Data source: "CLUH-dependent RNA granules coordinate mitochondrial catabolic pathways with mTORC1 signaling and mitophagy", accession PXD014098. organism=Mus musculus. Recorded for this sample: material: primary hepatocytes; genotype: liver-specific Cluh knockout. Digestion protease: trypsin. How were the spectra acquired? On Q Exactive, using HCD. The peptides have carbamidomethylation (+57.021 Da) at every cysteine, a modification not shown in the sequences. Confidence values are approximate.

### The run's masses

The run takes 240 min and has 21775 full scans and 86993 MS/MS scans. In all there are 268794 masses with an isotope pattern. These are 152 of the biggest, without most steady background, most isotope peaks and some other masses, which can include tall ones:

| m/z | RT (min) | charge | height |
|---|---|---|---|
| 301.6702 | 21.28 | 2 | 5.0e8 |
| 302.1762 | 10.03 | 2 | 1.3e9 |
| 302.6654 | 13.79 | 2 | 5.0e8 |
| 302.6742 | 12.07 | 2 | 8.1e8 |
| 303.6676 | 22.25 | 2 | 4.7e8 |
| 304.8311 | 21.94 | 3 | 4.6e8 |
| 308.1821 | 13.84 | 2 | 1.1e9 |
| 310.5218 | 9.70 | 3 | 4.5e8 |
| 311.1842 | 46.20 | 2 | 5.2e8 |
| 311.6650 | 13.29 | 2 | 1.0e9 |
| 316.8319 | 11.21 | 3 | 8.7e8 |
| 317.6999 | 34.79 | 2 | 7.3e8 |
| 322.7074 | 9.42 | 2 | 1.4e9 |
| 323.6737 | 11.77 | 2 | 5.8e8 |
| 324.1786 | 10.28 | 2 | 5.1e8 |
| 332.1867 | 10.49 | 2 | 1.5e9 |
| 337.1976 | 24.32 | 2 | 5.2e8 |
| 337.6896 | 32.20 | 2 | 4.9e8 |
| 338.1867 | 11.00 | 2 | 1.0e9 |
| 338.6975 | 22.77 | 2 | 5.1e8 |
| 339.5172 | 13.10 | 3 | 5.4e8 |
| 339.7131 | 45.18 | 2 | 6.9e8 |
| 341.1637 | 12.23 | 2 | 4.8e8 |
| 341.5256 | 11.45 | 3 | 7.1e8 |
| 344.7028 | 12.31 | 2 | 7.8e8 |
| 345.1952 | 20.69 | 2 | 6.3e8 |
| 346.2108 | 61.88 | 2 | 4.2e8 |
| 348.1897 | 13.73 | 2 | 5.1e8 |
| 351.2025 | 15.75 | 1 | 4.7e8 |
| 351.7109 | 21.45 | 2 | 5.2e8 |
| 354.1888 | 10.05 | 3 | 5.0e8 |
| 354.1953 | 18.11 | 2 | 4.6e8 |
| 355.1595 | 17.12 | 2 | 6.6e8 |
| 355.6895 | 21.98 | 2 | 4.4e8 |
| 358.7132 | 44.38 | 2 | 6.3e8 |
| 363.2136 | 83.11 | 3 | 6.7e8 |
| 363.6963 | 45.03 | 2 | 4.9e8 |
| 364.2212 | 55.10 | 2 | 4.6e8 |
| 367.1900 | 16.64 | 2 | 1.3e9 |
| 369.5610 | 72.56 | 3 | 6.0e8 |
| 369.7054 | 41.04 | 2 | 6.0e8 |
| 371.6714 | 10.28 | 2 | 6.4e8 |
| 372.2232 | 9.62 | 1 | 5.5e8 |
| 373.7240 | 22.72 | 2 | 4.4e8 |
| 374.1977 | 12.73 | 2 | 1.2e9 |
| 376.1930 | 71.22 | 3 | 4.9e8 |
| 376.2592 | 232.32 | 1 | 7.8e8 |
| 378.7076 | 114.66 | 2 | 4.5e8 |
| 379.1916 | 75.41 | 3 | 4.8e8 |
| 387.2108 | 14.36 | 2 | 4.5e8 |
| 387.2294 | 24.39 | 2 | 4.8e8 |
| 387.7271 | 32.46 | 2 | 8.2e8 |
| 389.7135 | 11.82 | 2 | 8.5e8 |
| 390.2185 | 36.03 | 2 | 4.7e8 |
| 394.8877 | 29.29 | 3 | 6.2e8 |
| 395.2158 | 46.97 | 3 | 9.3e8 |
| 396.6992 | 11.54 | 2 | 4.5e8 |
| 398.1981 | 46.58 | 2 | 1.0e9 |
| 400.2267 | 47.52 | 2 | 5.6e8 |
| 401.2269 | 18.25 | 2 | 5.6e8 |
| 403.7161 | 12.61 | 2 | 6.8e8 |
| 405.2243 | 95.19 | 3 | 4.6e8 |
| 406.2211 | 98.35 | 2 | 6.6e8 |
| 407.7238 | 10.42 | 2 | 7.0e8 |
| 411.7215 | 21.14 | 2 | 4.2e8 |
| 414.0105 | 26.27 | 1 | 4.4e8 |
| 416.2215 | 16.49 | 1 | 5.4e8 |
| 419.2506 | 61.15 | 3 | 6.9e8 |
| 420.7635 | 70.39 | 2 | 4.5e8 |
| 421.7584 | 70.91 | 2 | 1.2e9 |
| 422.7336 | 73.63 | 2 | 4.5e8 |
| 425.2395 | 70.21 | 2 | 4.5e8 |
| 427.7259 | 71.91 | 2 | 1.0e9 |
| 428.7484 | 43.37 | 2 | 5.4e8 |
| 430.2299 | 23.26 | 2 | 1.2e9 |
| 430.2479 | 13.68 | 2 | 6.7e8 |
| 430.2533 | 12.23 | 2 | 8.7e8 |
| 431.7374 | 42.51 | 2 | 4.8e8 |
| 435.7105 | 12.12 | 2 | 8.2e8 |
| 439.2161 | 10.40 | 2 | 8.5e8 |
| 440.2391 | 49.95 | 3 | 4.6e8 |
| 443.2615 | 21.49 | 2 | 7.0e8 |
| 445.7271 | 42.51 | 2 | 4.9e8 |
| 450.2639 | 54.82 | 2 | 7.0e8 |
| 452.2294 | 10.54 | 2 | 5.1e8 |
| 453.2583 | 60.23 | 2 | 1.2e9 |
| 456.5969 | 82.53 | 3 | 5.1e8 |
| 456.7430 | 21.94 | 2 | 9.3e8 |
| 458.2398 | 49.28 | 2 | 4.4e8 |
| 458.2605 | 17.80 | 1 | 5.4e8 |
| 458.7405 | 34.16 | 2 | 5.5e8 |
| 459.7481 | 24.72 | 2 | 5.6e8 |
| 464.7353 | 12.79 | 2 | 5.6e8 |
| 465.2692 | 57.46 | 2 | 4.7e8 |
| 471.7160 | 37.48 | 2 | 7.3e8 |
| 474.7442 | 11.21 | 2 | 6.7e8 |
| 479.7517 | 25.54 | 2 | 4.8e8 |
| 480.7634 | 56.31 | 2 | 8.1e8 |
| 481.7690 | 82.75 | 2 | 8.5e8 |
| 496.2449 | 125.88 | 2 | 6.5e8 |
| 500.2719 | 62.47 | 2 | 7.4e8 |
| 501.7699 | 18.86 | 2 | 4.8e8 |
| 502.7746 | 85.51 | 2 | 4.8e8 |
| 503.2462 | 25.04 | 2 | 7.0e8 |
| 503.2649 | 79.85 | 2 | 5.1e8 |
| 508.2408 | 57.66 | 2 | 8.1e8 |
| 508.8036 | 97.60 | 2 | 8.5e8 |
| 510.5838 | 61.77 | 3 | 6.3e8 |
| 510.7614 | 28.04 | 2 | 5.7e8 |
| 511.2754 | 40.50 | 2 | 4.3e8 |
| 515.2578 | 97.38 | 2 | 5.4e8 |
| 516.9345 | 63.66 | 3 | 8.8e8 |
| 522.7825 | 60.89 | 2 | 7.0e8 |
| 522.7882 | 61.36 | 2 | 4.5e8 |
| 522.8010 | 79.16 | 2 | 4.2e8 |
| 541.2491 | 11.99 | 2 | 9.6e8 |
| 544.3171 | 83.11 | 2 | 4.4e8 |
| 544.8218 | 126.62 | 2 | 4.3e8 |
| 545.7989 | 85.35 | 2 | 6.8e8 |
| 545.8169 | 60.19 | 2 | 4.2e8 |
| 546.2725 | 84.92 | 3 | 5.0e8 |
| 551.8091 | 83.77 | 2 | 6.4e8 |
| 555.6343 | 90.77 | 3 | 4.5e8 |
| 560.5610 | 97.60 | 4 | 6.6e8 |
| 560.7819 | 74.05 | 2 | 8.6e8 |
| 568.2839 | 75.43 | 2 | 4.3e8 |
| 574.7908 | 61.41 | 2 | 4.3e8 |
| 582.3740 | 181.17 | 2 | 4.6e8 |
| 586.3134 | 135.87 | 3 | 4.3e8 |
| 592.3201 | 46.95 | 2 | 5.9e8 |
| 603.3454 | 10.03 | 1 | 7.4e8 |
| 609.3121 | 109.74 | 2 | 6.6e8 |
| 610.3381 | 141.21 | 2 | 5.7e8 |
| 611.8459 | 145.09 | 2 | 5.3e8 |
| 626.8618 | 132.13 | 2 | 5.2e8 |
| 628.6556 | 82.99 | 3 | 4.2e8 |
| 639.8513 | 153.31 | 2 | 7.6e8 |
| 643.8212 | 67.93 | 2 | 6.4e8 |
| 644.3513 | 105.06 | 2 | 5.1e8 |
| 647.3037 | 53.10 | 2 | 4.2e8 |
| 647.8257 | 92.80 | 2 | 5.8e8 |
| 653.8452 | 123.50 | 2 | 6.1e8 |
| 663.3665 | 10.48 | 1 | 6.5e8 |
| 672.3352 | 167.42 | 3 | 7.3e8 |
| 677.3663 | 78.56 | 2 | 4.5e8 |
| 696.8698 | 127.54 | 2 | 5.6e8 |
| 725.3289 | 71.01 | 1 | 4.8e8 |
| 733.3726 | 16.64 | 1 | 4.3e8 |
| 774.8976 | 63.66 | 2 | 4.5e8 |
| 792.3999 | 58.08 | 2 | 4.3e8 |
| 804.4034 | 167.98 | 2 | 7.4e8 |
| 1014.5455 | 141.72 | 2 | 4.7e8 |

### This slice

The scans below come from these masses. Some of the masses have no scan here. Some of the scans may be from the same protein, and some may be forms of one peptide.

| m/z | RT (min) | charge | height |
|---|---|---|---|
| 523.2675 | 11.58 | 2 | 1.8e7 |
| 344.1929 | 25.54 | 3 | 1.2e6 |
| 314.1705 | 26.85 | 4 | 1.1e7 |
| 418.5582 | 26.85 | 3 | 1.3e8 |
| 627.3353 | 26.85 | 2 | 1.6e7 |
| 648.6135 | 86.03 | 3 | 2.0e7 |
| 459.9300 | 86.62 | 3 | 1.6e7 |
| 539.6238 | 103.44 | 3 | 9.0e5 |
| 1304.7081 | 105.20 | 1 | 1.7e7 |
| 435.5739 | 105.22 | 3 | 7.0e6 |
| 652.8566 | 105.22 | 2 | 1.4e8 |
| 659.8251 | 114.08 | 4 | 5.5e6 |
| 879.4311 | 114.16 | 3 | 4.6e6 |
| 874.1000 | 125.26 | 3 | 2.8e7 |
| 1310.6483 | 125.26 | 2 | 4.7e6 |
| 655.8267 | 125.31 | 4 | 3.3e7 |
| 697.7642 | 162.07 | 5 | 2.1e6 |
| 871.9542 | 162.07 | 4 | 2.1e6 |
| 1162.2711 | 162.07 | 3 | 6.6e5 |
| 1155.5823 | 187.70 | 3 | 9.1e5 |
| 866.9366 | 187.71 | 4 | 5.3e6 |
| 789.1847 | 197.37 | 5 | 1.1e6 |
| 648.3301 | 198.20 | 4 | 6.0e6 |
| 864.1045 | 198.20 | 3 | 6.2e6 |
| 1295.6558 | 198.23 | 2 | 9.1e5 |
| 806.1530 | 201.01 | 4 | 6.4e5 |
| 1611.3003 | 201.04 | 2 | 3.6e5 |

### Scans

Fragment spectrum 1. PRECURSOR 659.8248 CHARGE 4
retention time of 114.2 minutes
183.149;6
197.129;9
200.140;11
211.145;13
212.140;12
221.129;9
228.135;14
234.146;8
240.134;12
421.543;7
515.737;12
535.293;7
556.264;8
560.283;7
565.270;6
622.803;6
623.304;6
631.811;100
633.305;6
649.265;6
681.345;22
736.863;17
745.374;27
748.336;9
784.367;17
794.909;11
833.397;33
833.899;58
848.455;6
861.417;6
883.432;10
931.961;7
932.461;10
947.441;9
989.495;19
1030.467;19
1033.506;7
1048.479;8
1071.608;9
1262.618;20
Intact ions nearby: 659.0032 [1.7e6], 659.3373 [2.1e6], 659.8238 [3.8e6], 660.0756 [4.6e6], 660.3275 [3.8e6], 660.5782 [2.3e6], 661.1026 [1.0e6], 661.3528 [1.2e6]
Sequences that fit:
1. AHM[Oxidation]VTLDYTVQVPGTGRDGSPGFSK | 0.90
Protein: Glycine N-methyltransferase (Gnmt, Q9QXF8)
Ions assigned:
- 197.13: internal-VP
- 200.14: internal-VQ-CO
- 228.14: internal-VQ
- 234.15: y2
- 421.54: y13+++
- 515.74: b9-H2O++
- 535.29: y5
- 565.27: b10-H2O++
- 622.80: y13-H2O++
- 623.30: y13-NH3++
- 631.81: y13++
- 681.35: y14++
- 736.86: y15-NH3++
- 745.37: y15++
- 784.37: b7
- 794.91: y16++
- 883.43: b8-CH4SO
- 932.46: y9-H2O
- 1030.47: b9-H2O
- 1048.48: b9
- 1262.62: y13

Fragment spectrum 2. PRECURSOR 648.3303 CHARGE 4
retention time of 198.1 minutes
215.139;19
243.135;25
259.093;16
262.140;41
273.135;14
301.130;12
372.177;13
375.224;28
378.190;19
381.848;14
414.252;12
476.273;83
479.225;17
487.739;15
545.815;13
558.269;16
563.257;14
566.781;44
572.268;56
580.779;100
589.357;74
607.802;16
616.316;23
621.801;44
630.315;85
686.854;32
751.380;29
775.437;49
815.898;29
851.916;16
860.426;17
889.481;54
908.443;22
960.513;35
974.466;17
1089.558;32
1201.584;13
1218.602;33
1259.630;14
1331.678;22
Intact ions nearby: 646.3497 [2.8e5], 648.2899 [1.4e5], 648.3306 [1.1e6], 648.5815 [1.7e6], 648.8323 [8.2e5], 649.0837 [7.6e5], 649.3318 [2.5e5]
Sequences that fit:
1. RKEPSFDNWVIEEANWLTLDK | 0.99
Protein: Glycine N-methyltransferase (Gnmt, Q9QXF8)
Ions assigned:
- 215.14: internal-LT
- 243.14: internal-IE
- 259.09: internal-EE
- 262.14: y2
- 273.14: internal-NW-CO
- 301.13: internal-NW
- 372.18: internal-IEE
- 375.22: y3
- 414.25: b3
- 476.27: y4
- 479.23: b8-NH3++
- 487.74: b8++
- 572.27: b9-NH3++
- 580.78: b9++
- 589.36: y5
- 621.80: b10-NH3++
- 630.32: b10++
- 686.85: b11++
- 751.38: b12++
- 775.44: y6
- 815.90: b13++
- 860.43: b7
- 889.48: y7
- 908.44: b15++
- 960.51: y8
- 974.47: b8
- 1089.56: y9
- 1201.58: y10-NH3
- 1218.60: y10
- 1259.63: b10
- 1331.68: y11

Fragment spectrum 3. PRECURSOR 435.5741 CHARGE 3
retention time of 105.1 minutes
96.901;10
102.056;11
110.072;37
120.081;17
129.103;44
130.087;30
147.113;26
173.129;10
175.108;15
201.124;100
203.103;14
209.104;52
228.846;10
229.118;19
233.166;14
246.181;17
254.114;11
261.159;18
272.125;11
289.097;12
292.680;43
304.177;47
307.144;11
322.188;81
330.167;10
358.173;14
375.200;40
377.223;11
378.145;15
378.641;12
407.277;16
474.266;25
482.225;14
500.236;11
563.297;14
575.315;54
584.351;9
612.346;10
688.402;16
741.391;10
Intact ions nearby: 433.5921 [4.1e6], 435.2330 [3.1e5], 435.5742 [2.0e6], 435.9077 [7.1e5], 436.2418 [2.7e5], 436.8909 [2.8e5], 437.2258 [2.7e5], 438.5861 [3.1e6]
Sequences that fit:
1. DITTSVLTVNNK | 0.99
Protein: Glycine N-methyltransferase (Gnmt, Q9QXF8)
Ions assigned:
- 129.10: y1-H2O
- 130.09: y1-NH3
- 147.11: y1
- 201.12: a2
- 229.12: b2
- 261.16: y2
- 330.17: b3
- 358.17: y3-NH3
- 375.20: y3
- 474.27: y4
- 500.24: b5-H2O
- 575.32: y5
- 688.40: y6

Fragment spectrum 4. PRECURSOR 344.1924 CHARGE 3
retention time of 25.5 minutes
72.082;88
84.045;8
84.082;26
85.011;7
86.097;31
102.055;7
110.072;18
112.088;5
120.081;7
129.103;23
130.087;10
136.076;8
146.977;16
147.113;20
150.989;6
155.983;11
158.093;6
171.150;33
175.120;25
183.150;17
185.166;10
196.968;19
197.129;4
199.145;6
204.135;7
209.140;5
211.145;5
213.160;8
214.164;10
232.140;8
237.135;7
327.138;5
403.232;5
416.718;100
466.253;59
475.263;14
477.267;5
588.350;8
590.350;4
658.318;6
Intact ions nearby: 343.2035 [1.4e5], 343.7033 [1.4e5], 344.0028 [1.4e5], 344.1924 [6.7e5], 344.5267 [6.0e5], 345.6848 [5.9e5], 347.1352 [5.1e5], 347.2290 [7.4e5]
Sequences that fit:
1. VVSARDVER | 0.65
Protein: Transmembrane protein 53 (Tmem53, Q9D0Z3), if the peptide is right
Ions assigned:
- 72.08: Imm-V
- 84.05: Imm-E-H2O
- 102.06: Imm-E
- 112.09: Imm-R-NH3
- 158.09: y1-NH3
- 171.15: a2
- 175.12: y1
- 199.15: b2
- 403.23: y3
- 416.72: y7++
- 466.25: y8++

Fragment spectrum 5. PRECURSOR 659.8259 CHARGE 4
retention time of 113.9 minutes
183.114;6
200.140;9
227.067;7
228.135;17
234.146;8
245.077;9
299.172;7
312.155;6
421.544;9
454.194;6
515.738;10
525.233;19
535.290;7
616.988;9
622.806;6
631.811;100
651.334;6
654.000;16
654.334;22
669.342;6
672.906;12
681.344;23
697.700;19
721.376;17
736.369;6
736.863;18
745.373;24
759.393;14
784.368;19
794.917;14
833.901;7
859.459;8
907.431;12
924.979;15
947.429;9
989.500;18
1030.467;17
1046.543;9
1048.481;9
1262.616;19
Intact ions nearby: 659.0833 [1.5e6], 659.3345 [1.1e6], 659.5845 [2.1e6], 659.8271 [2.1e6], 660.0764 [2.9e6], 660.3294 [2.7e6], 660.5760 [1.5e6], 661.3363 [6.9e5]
The same precursor as scan 1 and at about the same time. Shared peaks include scan 1's y2, y5, y13, y13++, y13+++, y14++, y15++ and y16++.
Sequences that fit:
1. AHM[Oxidation]VTLDYTVQVPGTGRDGSPGFSK | 0.90
Protein: Glycine N-methyltransferase (Gnmt, Q9QXF8)
Ions assigned:
- 200.14: internal-VQ-CO
- 228.14: internal-VQ
- 234.15: y2
- 421.54: y13+++
- 515.74: b9-H2O++
- 535.29: y5
- 622.81: y13-H2O++
- 631.81: y13++
- 651.33: b6-H2O
- 669.34: b6
- 681.34: y14++
- 736.37: b13++
- 736.86: y15-NH3++
- 745.37: y15++
- 784.37: b7
- 794.92: y16++
- 947.43: b8
- 1030.47: b9-H2O
- 1048.48: b9
- 1262.62: y13

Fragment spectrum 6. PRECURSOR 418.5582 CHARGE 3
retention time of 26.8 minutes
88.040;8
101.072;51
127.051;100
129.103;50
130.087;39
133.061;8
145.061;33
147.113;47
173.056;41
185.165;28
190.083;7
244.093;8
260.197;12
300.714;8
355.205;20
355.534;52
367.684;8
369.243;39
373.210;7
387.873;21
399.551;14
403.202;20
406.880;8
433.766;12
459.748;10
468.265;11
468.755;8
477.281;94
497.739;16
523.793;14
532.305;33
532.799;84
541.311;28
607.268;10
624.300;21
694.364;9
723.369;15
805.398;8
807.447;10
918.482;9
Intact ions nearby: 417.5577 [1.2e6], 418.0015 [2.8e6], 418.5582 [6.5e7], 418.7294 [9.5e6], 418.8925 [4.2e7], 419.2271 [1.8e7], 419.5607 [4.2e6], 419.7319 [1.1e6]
Sequences that fit:
1. GDQSEHRLALK | 0.99
Protein: Glycine N-methyltransferase (Gnmt, Q9QXF8)
Ions assigned:
- 88.04: Imm-D
- 101.07: Imm-Q
- 129.10: y1-H2O
- 130.09: y1-NH3
- 145.06: a2
- 147.11: y1
- 173.06: b2
- 244.09: internal-DQ
- 260.20: y2
- 300.71: y5++
- 369.24: y6++
- 399.55: y10+++
- 433.77: y7++
- 477.28: y8++
- 497.74: b9++
- 532.31: y9-H2O++
- 532.80: y9-NH3++
- 541.31: y9++

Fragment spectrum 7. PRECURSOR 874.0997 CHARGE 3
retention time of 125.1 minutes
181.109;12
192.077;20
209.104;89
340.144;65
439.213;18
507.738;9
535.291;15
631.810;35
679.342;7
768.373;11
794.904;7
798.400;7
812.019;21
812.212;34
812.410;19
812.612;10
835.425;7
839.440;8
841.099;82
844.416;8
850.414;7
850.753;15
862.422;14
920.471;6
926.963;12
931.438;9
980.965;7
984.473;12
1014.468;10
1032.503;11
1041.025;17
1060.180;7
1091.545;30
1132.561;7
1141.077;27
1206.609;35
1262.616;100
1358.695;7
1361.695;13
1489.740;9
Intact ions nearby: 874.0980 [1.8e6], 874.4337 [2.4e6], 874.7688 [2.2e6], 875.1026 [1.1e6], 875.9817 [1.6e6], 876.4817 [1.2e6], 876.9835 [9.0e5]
Relative to scan 1, this peptide measures about 15.99 Da lighter. The peaks in common include scan 1's y5, y13, y13++ and y16++. Shifted by that mass: scan 1's b7 to 768.37.
Sequences that fit:
1. AHMVTLDYTVQVPGTGRDGSPGFSK | 0.99
Protein: Glycine N-methyltransferase (Gnmt, Q9QXF8)
Ions assigned:
- 181.11: a2
- 209.10: b2
- 340.14: b3
- 439.21: b4
- 507.74: b9-H2O++
- 535.29: y5
- 631.81: y13++
- 679.34: y7
- 768.37: b7
- 794.90: y16++
- 798.40: b15-H2O++
- 926.96: y18++
- 931.44: b8
- 984.47: y19++
- 1014.47: b9-H2O
- 1032.50: y20-NH3++
- 1041.03: y20++
- 1091.55: y21++
- 1132.56: y22-NH3++
- 1141.08: y22++
- 1206.61: y23++
- 1262.62: y13
- 1361.70: y14
- 1489.74: y15

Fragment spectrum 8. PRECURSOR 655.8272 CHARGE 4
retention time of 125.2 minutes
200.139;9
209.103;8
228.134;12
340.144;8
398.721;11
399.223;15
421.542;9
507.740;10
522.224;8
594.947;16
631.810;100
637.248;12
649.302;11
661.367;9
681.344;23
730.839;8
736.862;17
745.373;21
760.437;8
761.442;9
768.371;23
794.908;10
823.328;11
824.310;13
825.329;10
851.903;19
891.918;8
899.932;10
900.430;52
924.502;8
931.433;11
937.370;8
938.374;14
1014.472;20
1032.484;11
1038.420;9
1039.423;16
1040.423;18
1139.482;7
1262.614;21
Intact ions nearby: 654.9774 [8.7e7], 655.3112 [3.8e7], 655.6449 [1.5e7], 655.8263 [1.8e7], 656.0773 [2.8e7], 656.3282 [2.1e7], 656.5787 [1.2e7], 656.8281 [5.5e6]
The same neutral mass as scan 7, at another charge and at about the same time. The peaks in common include scan 7's b2, b3, b7, b8, y13, y13++ and y16++.
Sequences that fit:
1. AHMVTLDYTVQVPGTGRDGSPGFSK | 0.90
Protein: Glycine N-methyltransferase (Gnmt, Q9QXF8)
Ions assigned:
- 200.14: internal-VQ-CO
- 209.10: b2
- 228.13: internal-VQ
- 340.14: b3
- 421.54: y13+++
- 507.74: b9-H2O++
- 631.81: y13++
- 681.34: y14++
- 736.86: y15-NH3++
- 745.37: y15++
- 768.37: b7
- 794.91: y16++
- 931.43: b8
- 1014.47: b9-H2O
- 1032.48: b9
- 1262.61: y13

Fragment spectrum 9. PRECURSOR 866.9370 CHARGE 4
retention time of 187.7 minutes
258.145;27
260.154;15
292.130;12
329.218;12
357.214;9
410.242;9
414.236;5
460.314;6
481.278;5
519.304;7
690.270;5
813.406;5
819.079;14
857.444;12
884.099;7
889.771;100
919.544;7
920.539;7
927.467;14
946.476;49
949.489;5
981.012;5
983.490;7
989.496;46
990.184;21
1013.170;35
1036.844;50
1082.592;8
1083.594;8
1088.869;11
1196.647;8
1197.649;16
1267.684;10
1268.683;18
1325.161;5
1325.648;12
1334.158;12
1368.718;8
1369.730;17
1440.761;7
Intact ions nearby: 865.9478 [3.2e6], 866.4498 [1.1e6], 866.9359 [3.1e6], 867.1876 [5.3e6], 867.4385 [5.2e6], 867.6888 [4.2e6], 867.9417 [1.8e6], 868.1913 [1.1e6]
Sequences that fit:
1. SLGVAAEGLPDQYADGEAARVWQLYIGDTRSR | 0.90
Protein: Glycine N-methyltransferase (Gnmt, Q9QXF8)
Ions assigned:
- 258.15: b3
- 260.15: y4++
- 292.13: internal-QY
- 329.22: a4
- 357.21: b4
- 410.24: b5-H2O
- 481.28: b6-H2O
- 519.30: y4
- 819.08: y21+++
- 889.77: y23+++
- 927.47: y24+++
- 946.48: y25+++
- 949.49: y8-H2O
- 981.01: y17-NH3++
- 989.50: y26+++
- 1013.17: y27+++
- 1036.84: y28+++
- 1088.87: y30+++
- 1325.16: y23-H2O++
- 1325.65: y23-NH3++
- 1334.16: y23++

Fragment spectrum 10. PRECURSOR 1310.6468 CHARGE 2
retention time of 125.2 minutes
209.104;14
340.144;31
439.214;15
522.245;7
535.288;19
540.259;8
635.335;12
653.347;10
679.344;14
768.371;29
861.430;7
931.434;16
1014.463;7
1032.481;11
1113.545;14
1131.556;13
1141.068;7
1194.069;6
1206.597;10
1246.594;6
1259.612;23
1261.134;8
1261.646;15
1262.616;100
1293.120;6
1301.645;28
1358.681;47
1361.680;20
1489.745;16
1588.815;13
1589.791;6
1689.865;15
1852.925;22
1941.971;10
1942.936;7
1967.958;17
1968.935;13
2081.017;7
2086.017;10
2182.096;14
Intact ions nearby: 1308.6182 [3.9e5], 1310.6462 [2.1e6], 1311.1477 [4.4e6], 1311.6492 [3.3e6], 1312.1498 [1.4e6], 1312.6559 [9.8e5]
The same neutral mass as scan 8, in a different charge state and at about the same time. Shared peaks include that scan's b2, b3, b7, b8, b9 and y13.
Sequences that fit:
1. AHMVTLDYTVQVPGTGRDGSPGFSK | 0.99
Protein: Glycine N-methyltransferase (Gnmt, Q9QXF8)
Ions assigned:
- 209.10: b2
- 340.14: b3
- 439.21: b4
- 522.25: b5-H2O
- 535.29: y5
- 540.26: b5
- 635.34: b6-H2O
- 653.35: b6
- 679.34: y7
- 768.37: b7
- 931.43: b8
- 1014.46: b9-H2O
- 1032.48: b9
- 1113.55: b10-H2O
- 1131.56: b10
- 1141.07: y22++
- 1194.07: b23++
- 1206.60: y23++
- 1259.61: b11
- 1262.62: y13
- 1301.65: parent-H2O++
- 1358.68: b12
- 1361.68: y14
- 1489.75: y15
- 1588.82: y16
- 1689.87: y17
- 1852.93: y18
- 1941.97: b18
- 1967.96: y19
- 2081.02: y20
- 2086.02: b20
- 2182.10: y21

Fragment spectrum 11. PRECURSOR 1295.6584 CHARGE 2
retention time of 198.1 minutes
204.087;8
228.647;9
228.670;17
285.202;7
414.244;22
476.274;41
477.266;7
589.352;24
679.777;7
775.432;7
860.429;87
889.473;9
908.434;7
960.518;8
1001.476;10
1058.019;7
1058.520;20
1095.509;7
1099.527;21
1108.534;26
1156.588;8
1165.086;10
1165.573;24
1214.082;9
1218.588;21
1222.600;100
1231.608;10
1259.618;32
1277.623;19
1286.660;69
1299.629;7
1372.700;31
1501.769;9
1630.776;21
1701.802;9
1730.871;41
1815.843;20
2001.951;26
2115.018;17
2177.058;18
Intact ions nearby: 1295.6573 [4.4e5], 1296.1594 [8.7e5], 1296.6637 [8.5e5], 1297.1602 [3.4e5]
The same neutral mass as scan 2, in a different charge state and at about the same time. The peaks in common include that scan's b10, b15++, y4, y5, y6, y7, y8 and y10.
Sequences that fit:
1. RKEPSFDNWVIEEANWLTLDK | 0.99
Protein: Glycine N-methyltransferase (Gnmt, Q9QXF8)
Ions assigned:
- 285.20: b2
- 414.24: b3
- 476.27: y4
- 589.35: y5
- 775.43: y6
- 860.43: b7
- 889.47: y7
- 908.43: b15++
- 960.52: y8
- 1001.48: b16++
- 1058.02: b17++
- 1099.53: b18-H2O++
- 1108.53: b18++
- 1156.59: b19-NH3++
- 1165.09: b19++
- 1214.08: b20-NH3++
- 1218.59: y10
- 1222.60: b20++
- 1259.62: b10
- 1286.66: parent-H2O++
- 1372.70: b11
- 1501.77: b12
- 1630.78: b13
- 1701.80: b14
- 1730.87: y14
- 1815.84: b15
- 2001.95: b16
- 2115.02: b17
- 2177.06: y18

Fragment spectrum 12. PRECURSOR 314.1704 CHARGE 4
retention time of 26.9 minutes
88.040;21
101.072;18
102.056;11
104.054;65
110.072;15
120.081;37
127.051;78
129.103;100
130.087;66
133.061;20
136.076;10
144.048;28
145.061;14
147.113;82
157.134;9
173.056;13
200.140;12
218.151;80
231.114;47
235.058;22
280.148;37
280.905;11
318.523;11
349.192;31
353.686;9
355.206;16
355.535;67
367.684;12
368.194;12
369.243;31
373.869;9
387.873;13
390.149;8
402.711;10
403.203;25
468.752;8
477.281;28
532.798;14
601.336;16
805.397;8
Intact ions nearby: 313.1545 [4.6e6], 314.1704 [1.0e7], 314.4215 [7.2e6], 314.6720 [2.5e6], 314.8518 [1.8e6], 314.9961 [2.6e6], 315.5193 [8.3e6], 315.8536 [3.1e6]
The same neutral mass as scan 6, at another charge and at about the same time. Recurring here: that scan's b2, y1, y6++ and y8++.
Sequences that fit:
1. GDQSEHRLALK | 0.85
2. GDQSEHRLLAK | 0.05
Protein: Glycine N-methyltransferase (Gnmt, Q9QXF8)
Ions assigned for the leading candidate:
- 88.04: Imm-D
- 101.07: Imm-Q
- 102.06: Imm-E
- 110.07: Imm-H
- 129.10: y1-H2O
- 130.09: y1-NH3
- 145.06: a2
- 147.11: y1
- 173.06: b2
- 318.52: y8+++
- 369.24: y6++
- 477.28: y8++
- 532.80: y9-NH3++

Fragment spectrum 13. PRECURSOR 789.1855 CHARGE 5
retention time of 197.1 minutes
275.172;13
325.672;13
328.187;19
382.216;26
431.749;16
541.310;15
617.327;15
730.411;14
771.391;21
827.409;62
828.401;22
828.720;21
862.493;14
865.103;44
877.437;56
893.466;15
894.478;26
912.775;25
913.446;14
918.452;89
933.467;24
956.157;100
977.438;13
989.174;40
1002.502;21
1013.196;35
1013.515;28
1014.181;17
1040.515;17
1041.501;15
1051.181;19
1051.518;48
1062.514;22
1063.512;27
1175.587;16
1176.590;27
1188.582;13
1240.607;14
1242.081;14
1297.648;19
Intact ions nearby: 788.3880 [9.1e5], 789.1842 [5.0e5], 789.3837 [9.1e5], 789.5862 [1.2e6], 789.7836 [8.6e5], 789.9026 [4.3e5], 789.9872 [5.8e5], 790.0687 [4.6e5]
Sequences that fit:
1. DVLSGDGFDAVICLGNSFAHLPDCKGDQSEHRLALK | 0.90
Protein: Glycine N-methyltransferase (Gnmt, Q9QXF8)
Ions assigned:
- 328.19: b3
- 541.31: y9++
- 771.39: y13++
- 827.41: y22+++
- 865.10: y23+++
- 877.44: y15++
- 918.45: y24+++
- 956.16: y25+++
- 977.44: b10
- 989.17: y26+++
- 1002.50: y17++
- 1051.18: y28+++
- 1051.52: y28+++ isotope
- 1240.61: y22++
Another precursor seems to contribute: DGTTRTTSLELFM[Oxidation]YLNEVAGK/3 at m/z 788.06, with y3 275.17, y6 617.33, y7 730.41, b9 933.47, y9 1040.52, b11 1175.59

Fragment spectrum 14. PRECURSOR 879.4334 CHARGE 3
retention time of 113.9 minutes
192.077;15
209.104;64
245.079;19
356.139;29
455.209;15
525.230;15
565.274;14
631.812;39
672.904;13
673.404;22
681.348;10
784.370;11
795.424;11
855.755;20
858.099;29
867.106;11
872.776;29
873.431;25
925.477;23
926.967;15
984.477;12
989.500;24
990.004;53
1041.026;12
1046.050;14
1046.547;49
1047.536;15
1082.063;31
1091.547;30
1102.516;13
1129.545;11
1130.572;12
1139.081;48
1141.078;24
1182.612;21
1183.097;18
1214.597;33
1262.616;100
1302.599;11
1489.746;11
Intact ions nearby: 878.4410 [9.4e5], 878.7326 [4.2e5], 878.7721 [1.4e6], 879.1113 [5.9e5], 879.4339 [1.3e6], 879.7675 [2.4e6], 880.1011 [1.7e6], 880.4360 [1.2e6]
The same neutral mass as scan 5, at another charge and at about the same time. Shared peaks include that scan's b7, y13, y13++ and y14++.
Sequences that fit:
1. AHM[Oxidation]VTLDYTVQVPGTGRDGSPGFSK | 0.90
Protein: Glycine N-methyltransferase (Gnmt, Q9QXF8)
Ions assigned:
- 209.10: b2
- 356.14: b3
- 455.21: b4
- 565.27: b10-H2O++
- 631.81: y13++
- 681.35: y14++
- 784.37: b7
- 855.76: y24+++
- 858.10: parent-CH4SO+++
- 873.43: parent-H2O+++
- 926.97: y18++
- 984.48: y19++
- 1041.03: y20++
- 1091.55: y21++
- 1129.55: b10-H2O
- 1141.08: y22++
- 1214.60: y23++
- 1262.62: y13
- 1489.75: y15

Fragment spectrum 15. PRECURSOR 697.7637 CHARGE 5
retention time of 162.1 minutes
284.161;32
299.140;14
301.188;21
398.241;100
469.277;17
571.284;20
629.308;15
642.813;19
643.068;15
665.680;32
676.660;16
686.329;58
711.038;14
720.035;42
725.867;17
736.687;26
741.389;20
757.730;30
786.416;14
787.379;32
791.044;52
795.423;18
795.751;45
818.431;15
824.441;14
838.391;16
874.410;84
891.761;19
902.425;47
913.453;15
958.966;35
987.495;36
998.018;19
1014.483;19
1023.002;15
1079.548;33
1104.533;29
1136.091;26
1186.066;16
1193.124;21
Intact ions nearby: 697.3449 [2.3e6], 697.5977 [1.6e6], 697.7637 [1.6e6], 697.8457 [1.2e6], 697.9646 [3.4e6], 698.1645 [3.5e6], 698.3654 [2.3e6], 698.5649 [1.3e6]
Sequences that fit:
1. NIASMVRPGGLLVIDHRNYDYILSTGCAPPGK | 0.90
Protein: Glycine N-methyltransferase (Gnmt, Q9QXF8)
Ions assigned:
- 284.16: y3-NH3
- 301.19: y3
- 398.24: y4
- 469.28: y5
- 629.31: y6
- 686.33: y7
- 741.39: b20+++
- 787.38: y8
- 795.75: b21+++
- 874.41: y9
- 987.50: y10

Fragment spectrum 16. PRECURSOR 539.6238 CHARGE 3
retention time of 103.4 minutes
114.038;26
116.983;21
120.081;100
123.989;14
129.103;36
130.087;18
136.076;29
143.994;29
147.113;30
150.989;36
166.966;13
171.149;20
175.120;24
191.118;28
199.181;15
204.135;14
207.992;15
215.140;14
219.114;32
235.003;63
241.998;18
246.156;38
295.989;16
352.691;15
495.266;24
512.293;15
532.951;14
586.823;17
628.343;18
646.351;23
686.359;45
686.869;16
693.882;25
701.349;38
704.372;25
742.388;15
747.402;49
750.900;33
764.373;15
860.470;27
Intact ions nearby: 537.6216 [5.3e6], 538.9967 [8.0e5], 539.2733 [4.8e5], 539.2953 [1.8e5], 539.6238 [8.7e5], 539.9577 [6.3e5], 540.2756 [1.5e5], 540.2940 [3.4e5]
Sequences that fit:
1. VVSARDVERMVEAR | 0.55
Protein: Transmembrane protein 53 (Tmem53, Q9D0Z3), if the peptide is right
Ions assigned:
- 171.15: a2
- 175.12: y1
- 246.16: y2
- 495.27: y8++
- 628.34: b6
- 686.36: b12++
- 701.35: y12-NH3++

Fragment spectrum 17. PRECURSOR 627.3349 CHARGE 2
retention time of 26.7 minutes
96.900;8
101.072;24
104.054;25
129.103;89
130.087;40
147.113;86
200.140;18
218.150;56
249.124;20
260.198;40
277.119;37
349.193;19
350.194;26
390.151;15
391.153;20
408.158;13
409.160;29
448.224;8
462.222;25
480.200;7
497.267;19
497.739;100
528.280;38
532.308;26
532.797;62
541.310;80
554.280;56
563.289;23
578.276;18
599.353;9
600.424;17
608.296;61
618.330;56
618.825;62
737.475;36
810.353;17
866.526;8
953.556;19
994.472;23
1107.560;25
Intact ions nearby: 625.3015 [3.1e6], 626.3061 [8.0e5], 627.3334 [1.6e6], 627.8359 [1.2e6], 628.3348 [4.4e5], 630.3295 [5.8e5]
Same neutral mass as scan 6, at another charge and at about the same time. The peaks in common include that scan's b9++, y1, y2 and y9++.
Sequences that fit:
1. GDQSEHRLALK | 0.99
Protein: Glycine N-methyltransferase (Gnmt, Q9QXF8)
Ions assigned:
- 101.07: Imm-Q
- 129.10: y1-H2O
- 130.09: y1-NH3
- 147.11: y1
- 260.20: y2
- 462.22: b8++
- 497.74: b9++
- 532.31: y9-H2O++
- 532.80: y9-NH3++
- 541.31: y9++
- 554.28: b10++
- 600.42: y5
- 618.33: parent-H2O++
- 618.83: parent-NH3++
- 737.48: y6
- 810.35: b7
- 866.53: y7
- 953.56: y8
- 994.47: b9
- 1107.56: b10

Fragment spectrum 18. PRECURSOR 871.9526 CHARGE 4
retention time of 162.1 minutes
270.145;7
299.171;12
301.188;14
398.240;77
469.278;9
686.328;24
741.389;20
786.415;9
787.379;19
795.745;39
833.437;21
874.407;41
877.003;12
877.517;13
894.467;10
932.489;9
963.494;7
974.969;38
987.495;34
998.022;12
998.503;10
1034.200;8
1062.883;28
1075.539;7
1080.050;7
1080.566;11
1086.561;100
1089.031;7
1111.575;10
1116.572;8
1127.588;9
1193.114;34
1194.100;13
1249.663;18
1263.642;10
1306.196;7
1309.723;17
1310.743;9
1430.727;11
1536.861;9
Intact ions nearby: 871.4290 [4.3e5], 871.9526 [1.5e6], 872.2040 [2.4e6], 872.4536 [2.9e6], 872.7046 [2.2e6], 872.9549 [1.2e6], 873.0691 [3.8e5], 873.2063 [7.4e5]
Same neutral mass as scan 15, in a different charge state and at about the same time. Shared peaks include that scan's b21+++, y3, y4, y5, y7, y8, y9 and y10.
Sequences that fit:
1. NIASMVRPGGLLVIDHRNYDYILSTGCAPPGK | 0.90
Protein: Glycine N-methyltransferase (Gnmt, Q9QXF8)
Ions assigned:
- 299.17: b3
- 301.19: y3
- 398.24: y4
- 469.28: y5
- 686.33: y7
- 741.39: b20+++
- 787.38: y8
- 795.75: b21+++
- 833.44: b22+++
- 874.41: y9
- 974.97: y17++
- 987.50: y10
- 1062.88: y29+++
- 1086.56: y30+++
- 1089.03: y19++
- 1111.58: b20++
- 1193.11: b21++
- 1249.66: b22++
- 1263.64: y12
- 1306.20: b23++
- 1536.86: b15

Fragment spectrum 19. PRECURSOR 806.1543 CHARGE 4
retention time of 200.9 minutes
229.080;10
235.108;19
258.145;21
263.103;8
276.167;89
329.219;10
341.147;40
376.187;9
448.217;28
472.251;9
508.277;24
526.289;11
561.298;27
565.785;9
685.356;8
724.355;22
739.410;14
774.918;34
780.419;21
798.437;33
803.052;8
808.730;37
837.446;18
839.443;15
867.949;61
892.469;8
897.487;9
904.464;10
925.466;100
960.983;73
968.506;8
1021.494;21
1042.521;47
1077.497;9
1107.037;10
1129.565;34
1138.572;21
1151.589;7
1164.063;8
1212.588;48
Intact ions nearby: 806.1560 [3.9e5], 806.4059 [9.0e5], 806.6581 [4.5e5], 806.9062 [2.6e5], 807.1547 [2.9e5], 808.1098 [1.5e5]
Relative to scan 9, the neutral mass is about 243.13 Da lighter. The peaks in common include that scan's b3. Moved by the same mass, divided by the ion's charge: that scan's y4 to 276.17 (y2 here), y23++ to 1212.59 (y21++ here), y23+++ to 808.73 (y21+++ here).
Sequences that fit:
1. SLGVAAEGLPDQYADGEAARVWQLYIGDTR | 0.99
Protein: Glycine N-methyltransferase (Gnmt, Q9QXF8)
Ions assigned:
- 235.11: internal-YA
- 258.15: b3
- 276.17: y2
- 341.15: internal-PDQ
- 448.22: y4
- 561.30: y5
- 685.36: b8
- 724.36: y6
- 739.41: y12++
- 774.92: y13++
- 780.42: b9-H2O
- 798.44: b9
- 808.73: y21+++
- 837.45: y7
- 839.44: y14++
- 867.95: y15++
- 925.47: y16++
- 960.98: y17++
- 1042.52: y18++
- 1138.57: b12
- 1151.59: y9
- 1164.06: y20++
- 1212.59: y21++

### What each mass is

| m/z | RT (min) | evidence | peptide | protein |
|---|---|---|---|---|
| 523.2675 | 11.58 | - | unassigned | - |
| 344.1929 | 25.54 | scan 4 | VVSARDVER (uncertain) | Tmem53, if the peptide is right |
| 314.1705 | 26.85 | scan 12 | GDQSEHRLALK | Gnmt |
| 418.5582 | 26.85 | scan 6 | GDQSEHRLALK | Gnmt |
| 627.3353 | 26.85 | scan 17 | GDQSEHRLALK | Gnmt |
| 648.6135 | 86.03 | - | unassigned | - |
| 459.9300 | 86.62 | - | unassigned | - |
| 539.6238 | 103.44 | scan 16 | VVSARDVERMVEAR (uncertain) | Tmem53, if the peptide is right |
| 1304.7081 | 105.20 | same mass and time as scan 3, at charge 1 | DITTSVLTVNNK | Gnmt |
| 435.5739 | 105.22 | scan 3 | DITTSVLTVNNK | Gnmt |
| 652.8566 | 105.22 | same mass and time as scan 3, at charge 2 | DITTSVLTVNNK | Gnmt |
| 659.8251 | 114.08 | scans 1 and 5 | AHM[Oxidation]VTLDYTVQVPGTGRDGSPGFSK | Gnmt |
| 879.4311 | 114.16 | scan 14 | AHM[Oxidation]VTLDYTVQVPGTGRDGSPGFSK | Gnmt |
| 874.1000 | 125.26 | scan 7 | AHMVTLDYTVQVPGTGRDGSPGFSK | Gnmt |
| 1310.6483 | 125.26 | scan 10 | AHMVTLDYTVQVPGTGRDGSPGFSK | Gnmt |
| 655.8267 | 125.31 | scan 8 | AHMVTLDYTVQVPGTGRDGSPGFSK | Gnmt |
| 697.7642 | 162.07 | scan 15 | NIASMVRPGGLLVIDHRNYDYILSTGCAPPGK | Gnmt |
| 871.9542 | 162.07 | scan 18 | NIASMVRPGGLLVIDHRNYDYILSTGCAPPGK | Gnmt |
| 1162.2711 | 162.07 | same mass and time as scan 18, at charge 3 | NIASMVRPGGLLVIDHRNYDYILSTGCAPPGK | Gnmt |
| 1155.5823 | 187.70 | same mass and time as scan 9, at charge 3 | SLGVAAEGLPDQYADGEAARVWQLYIGDTRSR | Gnmt |
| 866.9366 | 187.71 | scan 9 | SLGVAAEGLPDQYADGEAARVWQLYIGDTRSR | Gnmt |
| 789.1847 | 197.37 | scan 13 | DVLSGDGFDAVICLGNSFAHLPDCKGDQSEHRLALK | Gnmt |
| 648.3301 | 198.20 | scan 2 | RKEPSFDNWVIEEANWLTLDK | Gnmt |
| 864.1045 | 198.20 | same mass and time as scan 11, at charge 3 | RKEPSFDNWVIEEANWLTLDK | Gnmt |
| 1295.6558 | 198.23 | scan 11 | RKEPSFDNWVIEEANWLTLDK | Gnmt |
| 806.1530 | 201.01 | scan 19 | SLGVAAEGLPDQYADGEAARVWQLYIGDTR | Gnmt |
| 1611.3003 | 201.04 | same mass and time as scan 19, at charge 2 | SLGVAAEGLPDQYADGEAARVWQLYIGDTR | Gnmt |

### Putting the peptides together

- Scans 1, 2, 3, 5, 6, 7, 8, 9, 10, 11, 12, 13, 14, 15, 17, 18 and 19: 8 peptides of Glycine N-methyltransferase (Gnmt, Q9QXF8). These scans cover residues 10-41, 103-191 and 202-238 of its 293 residues.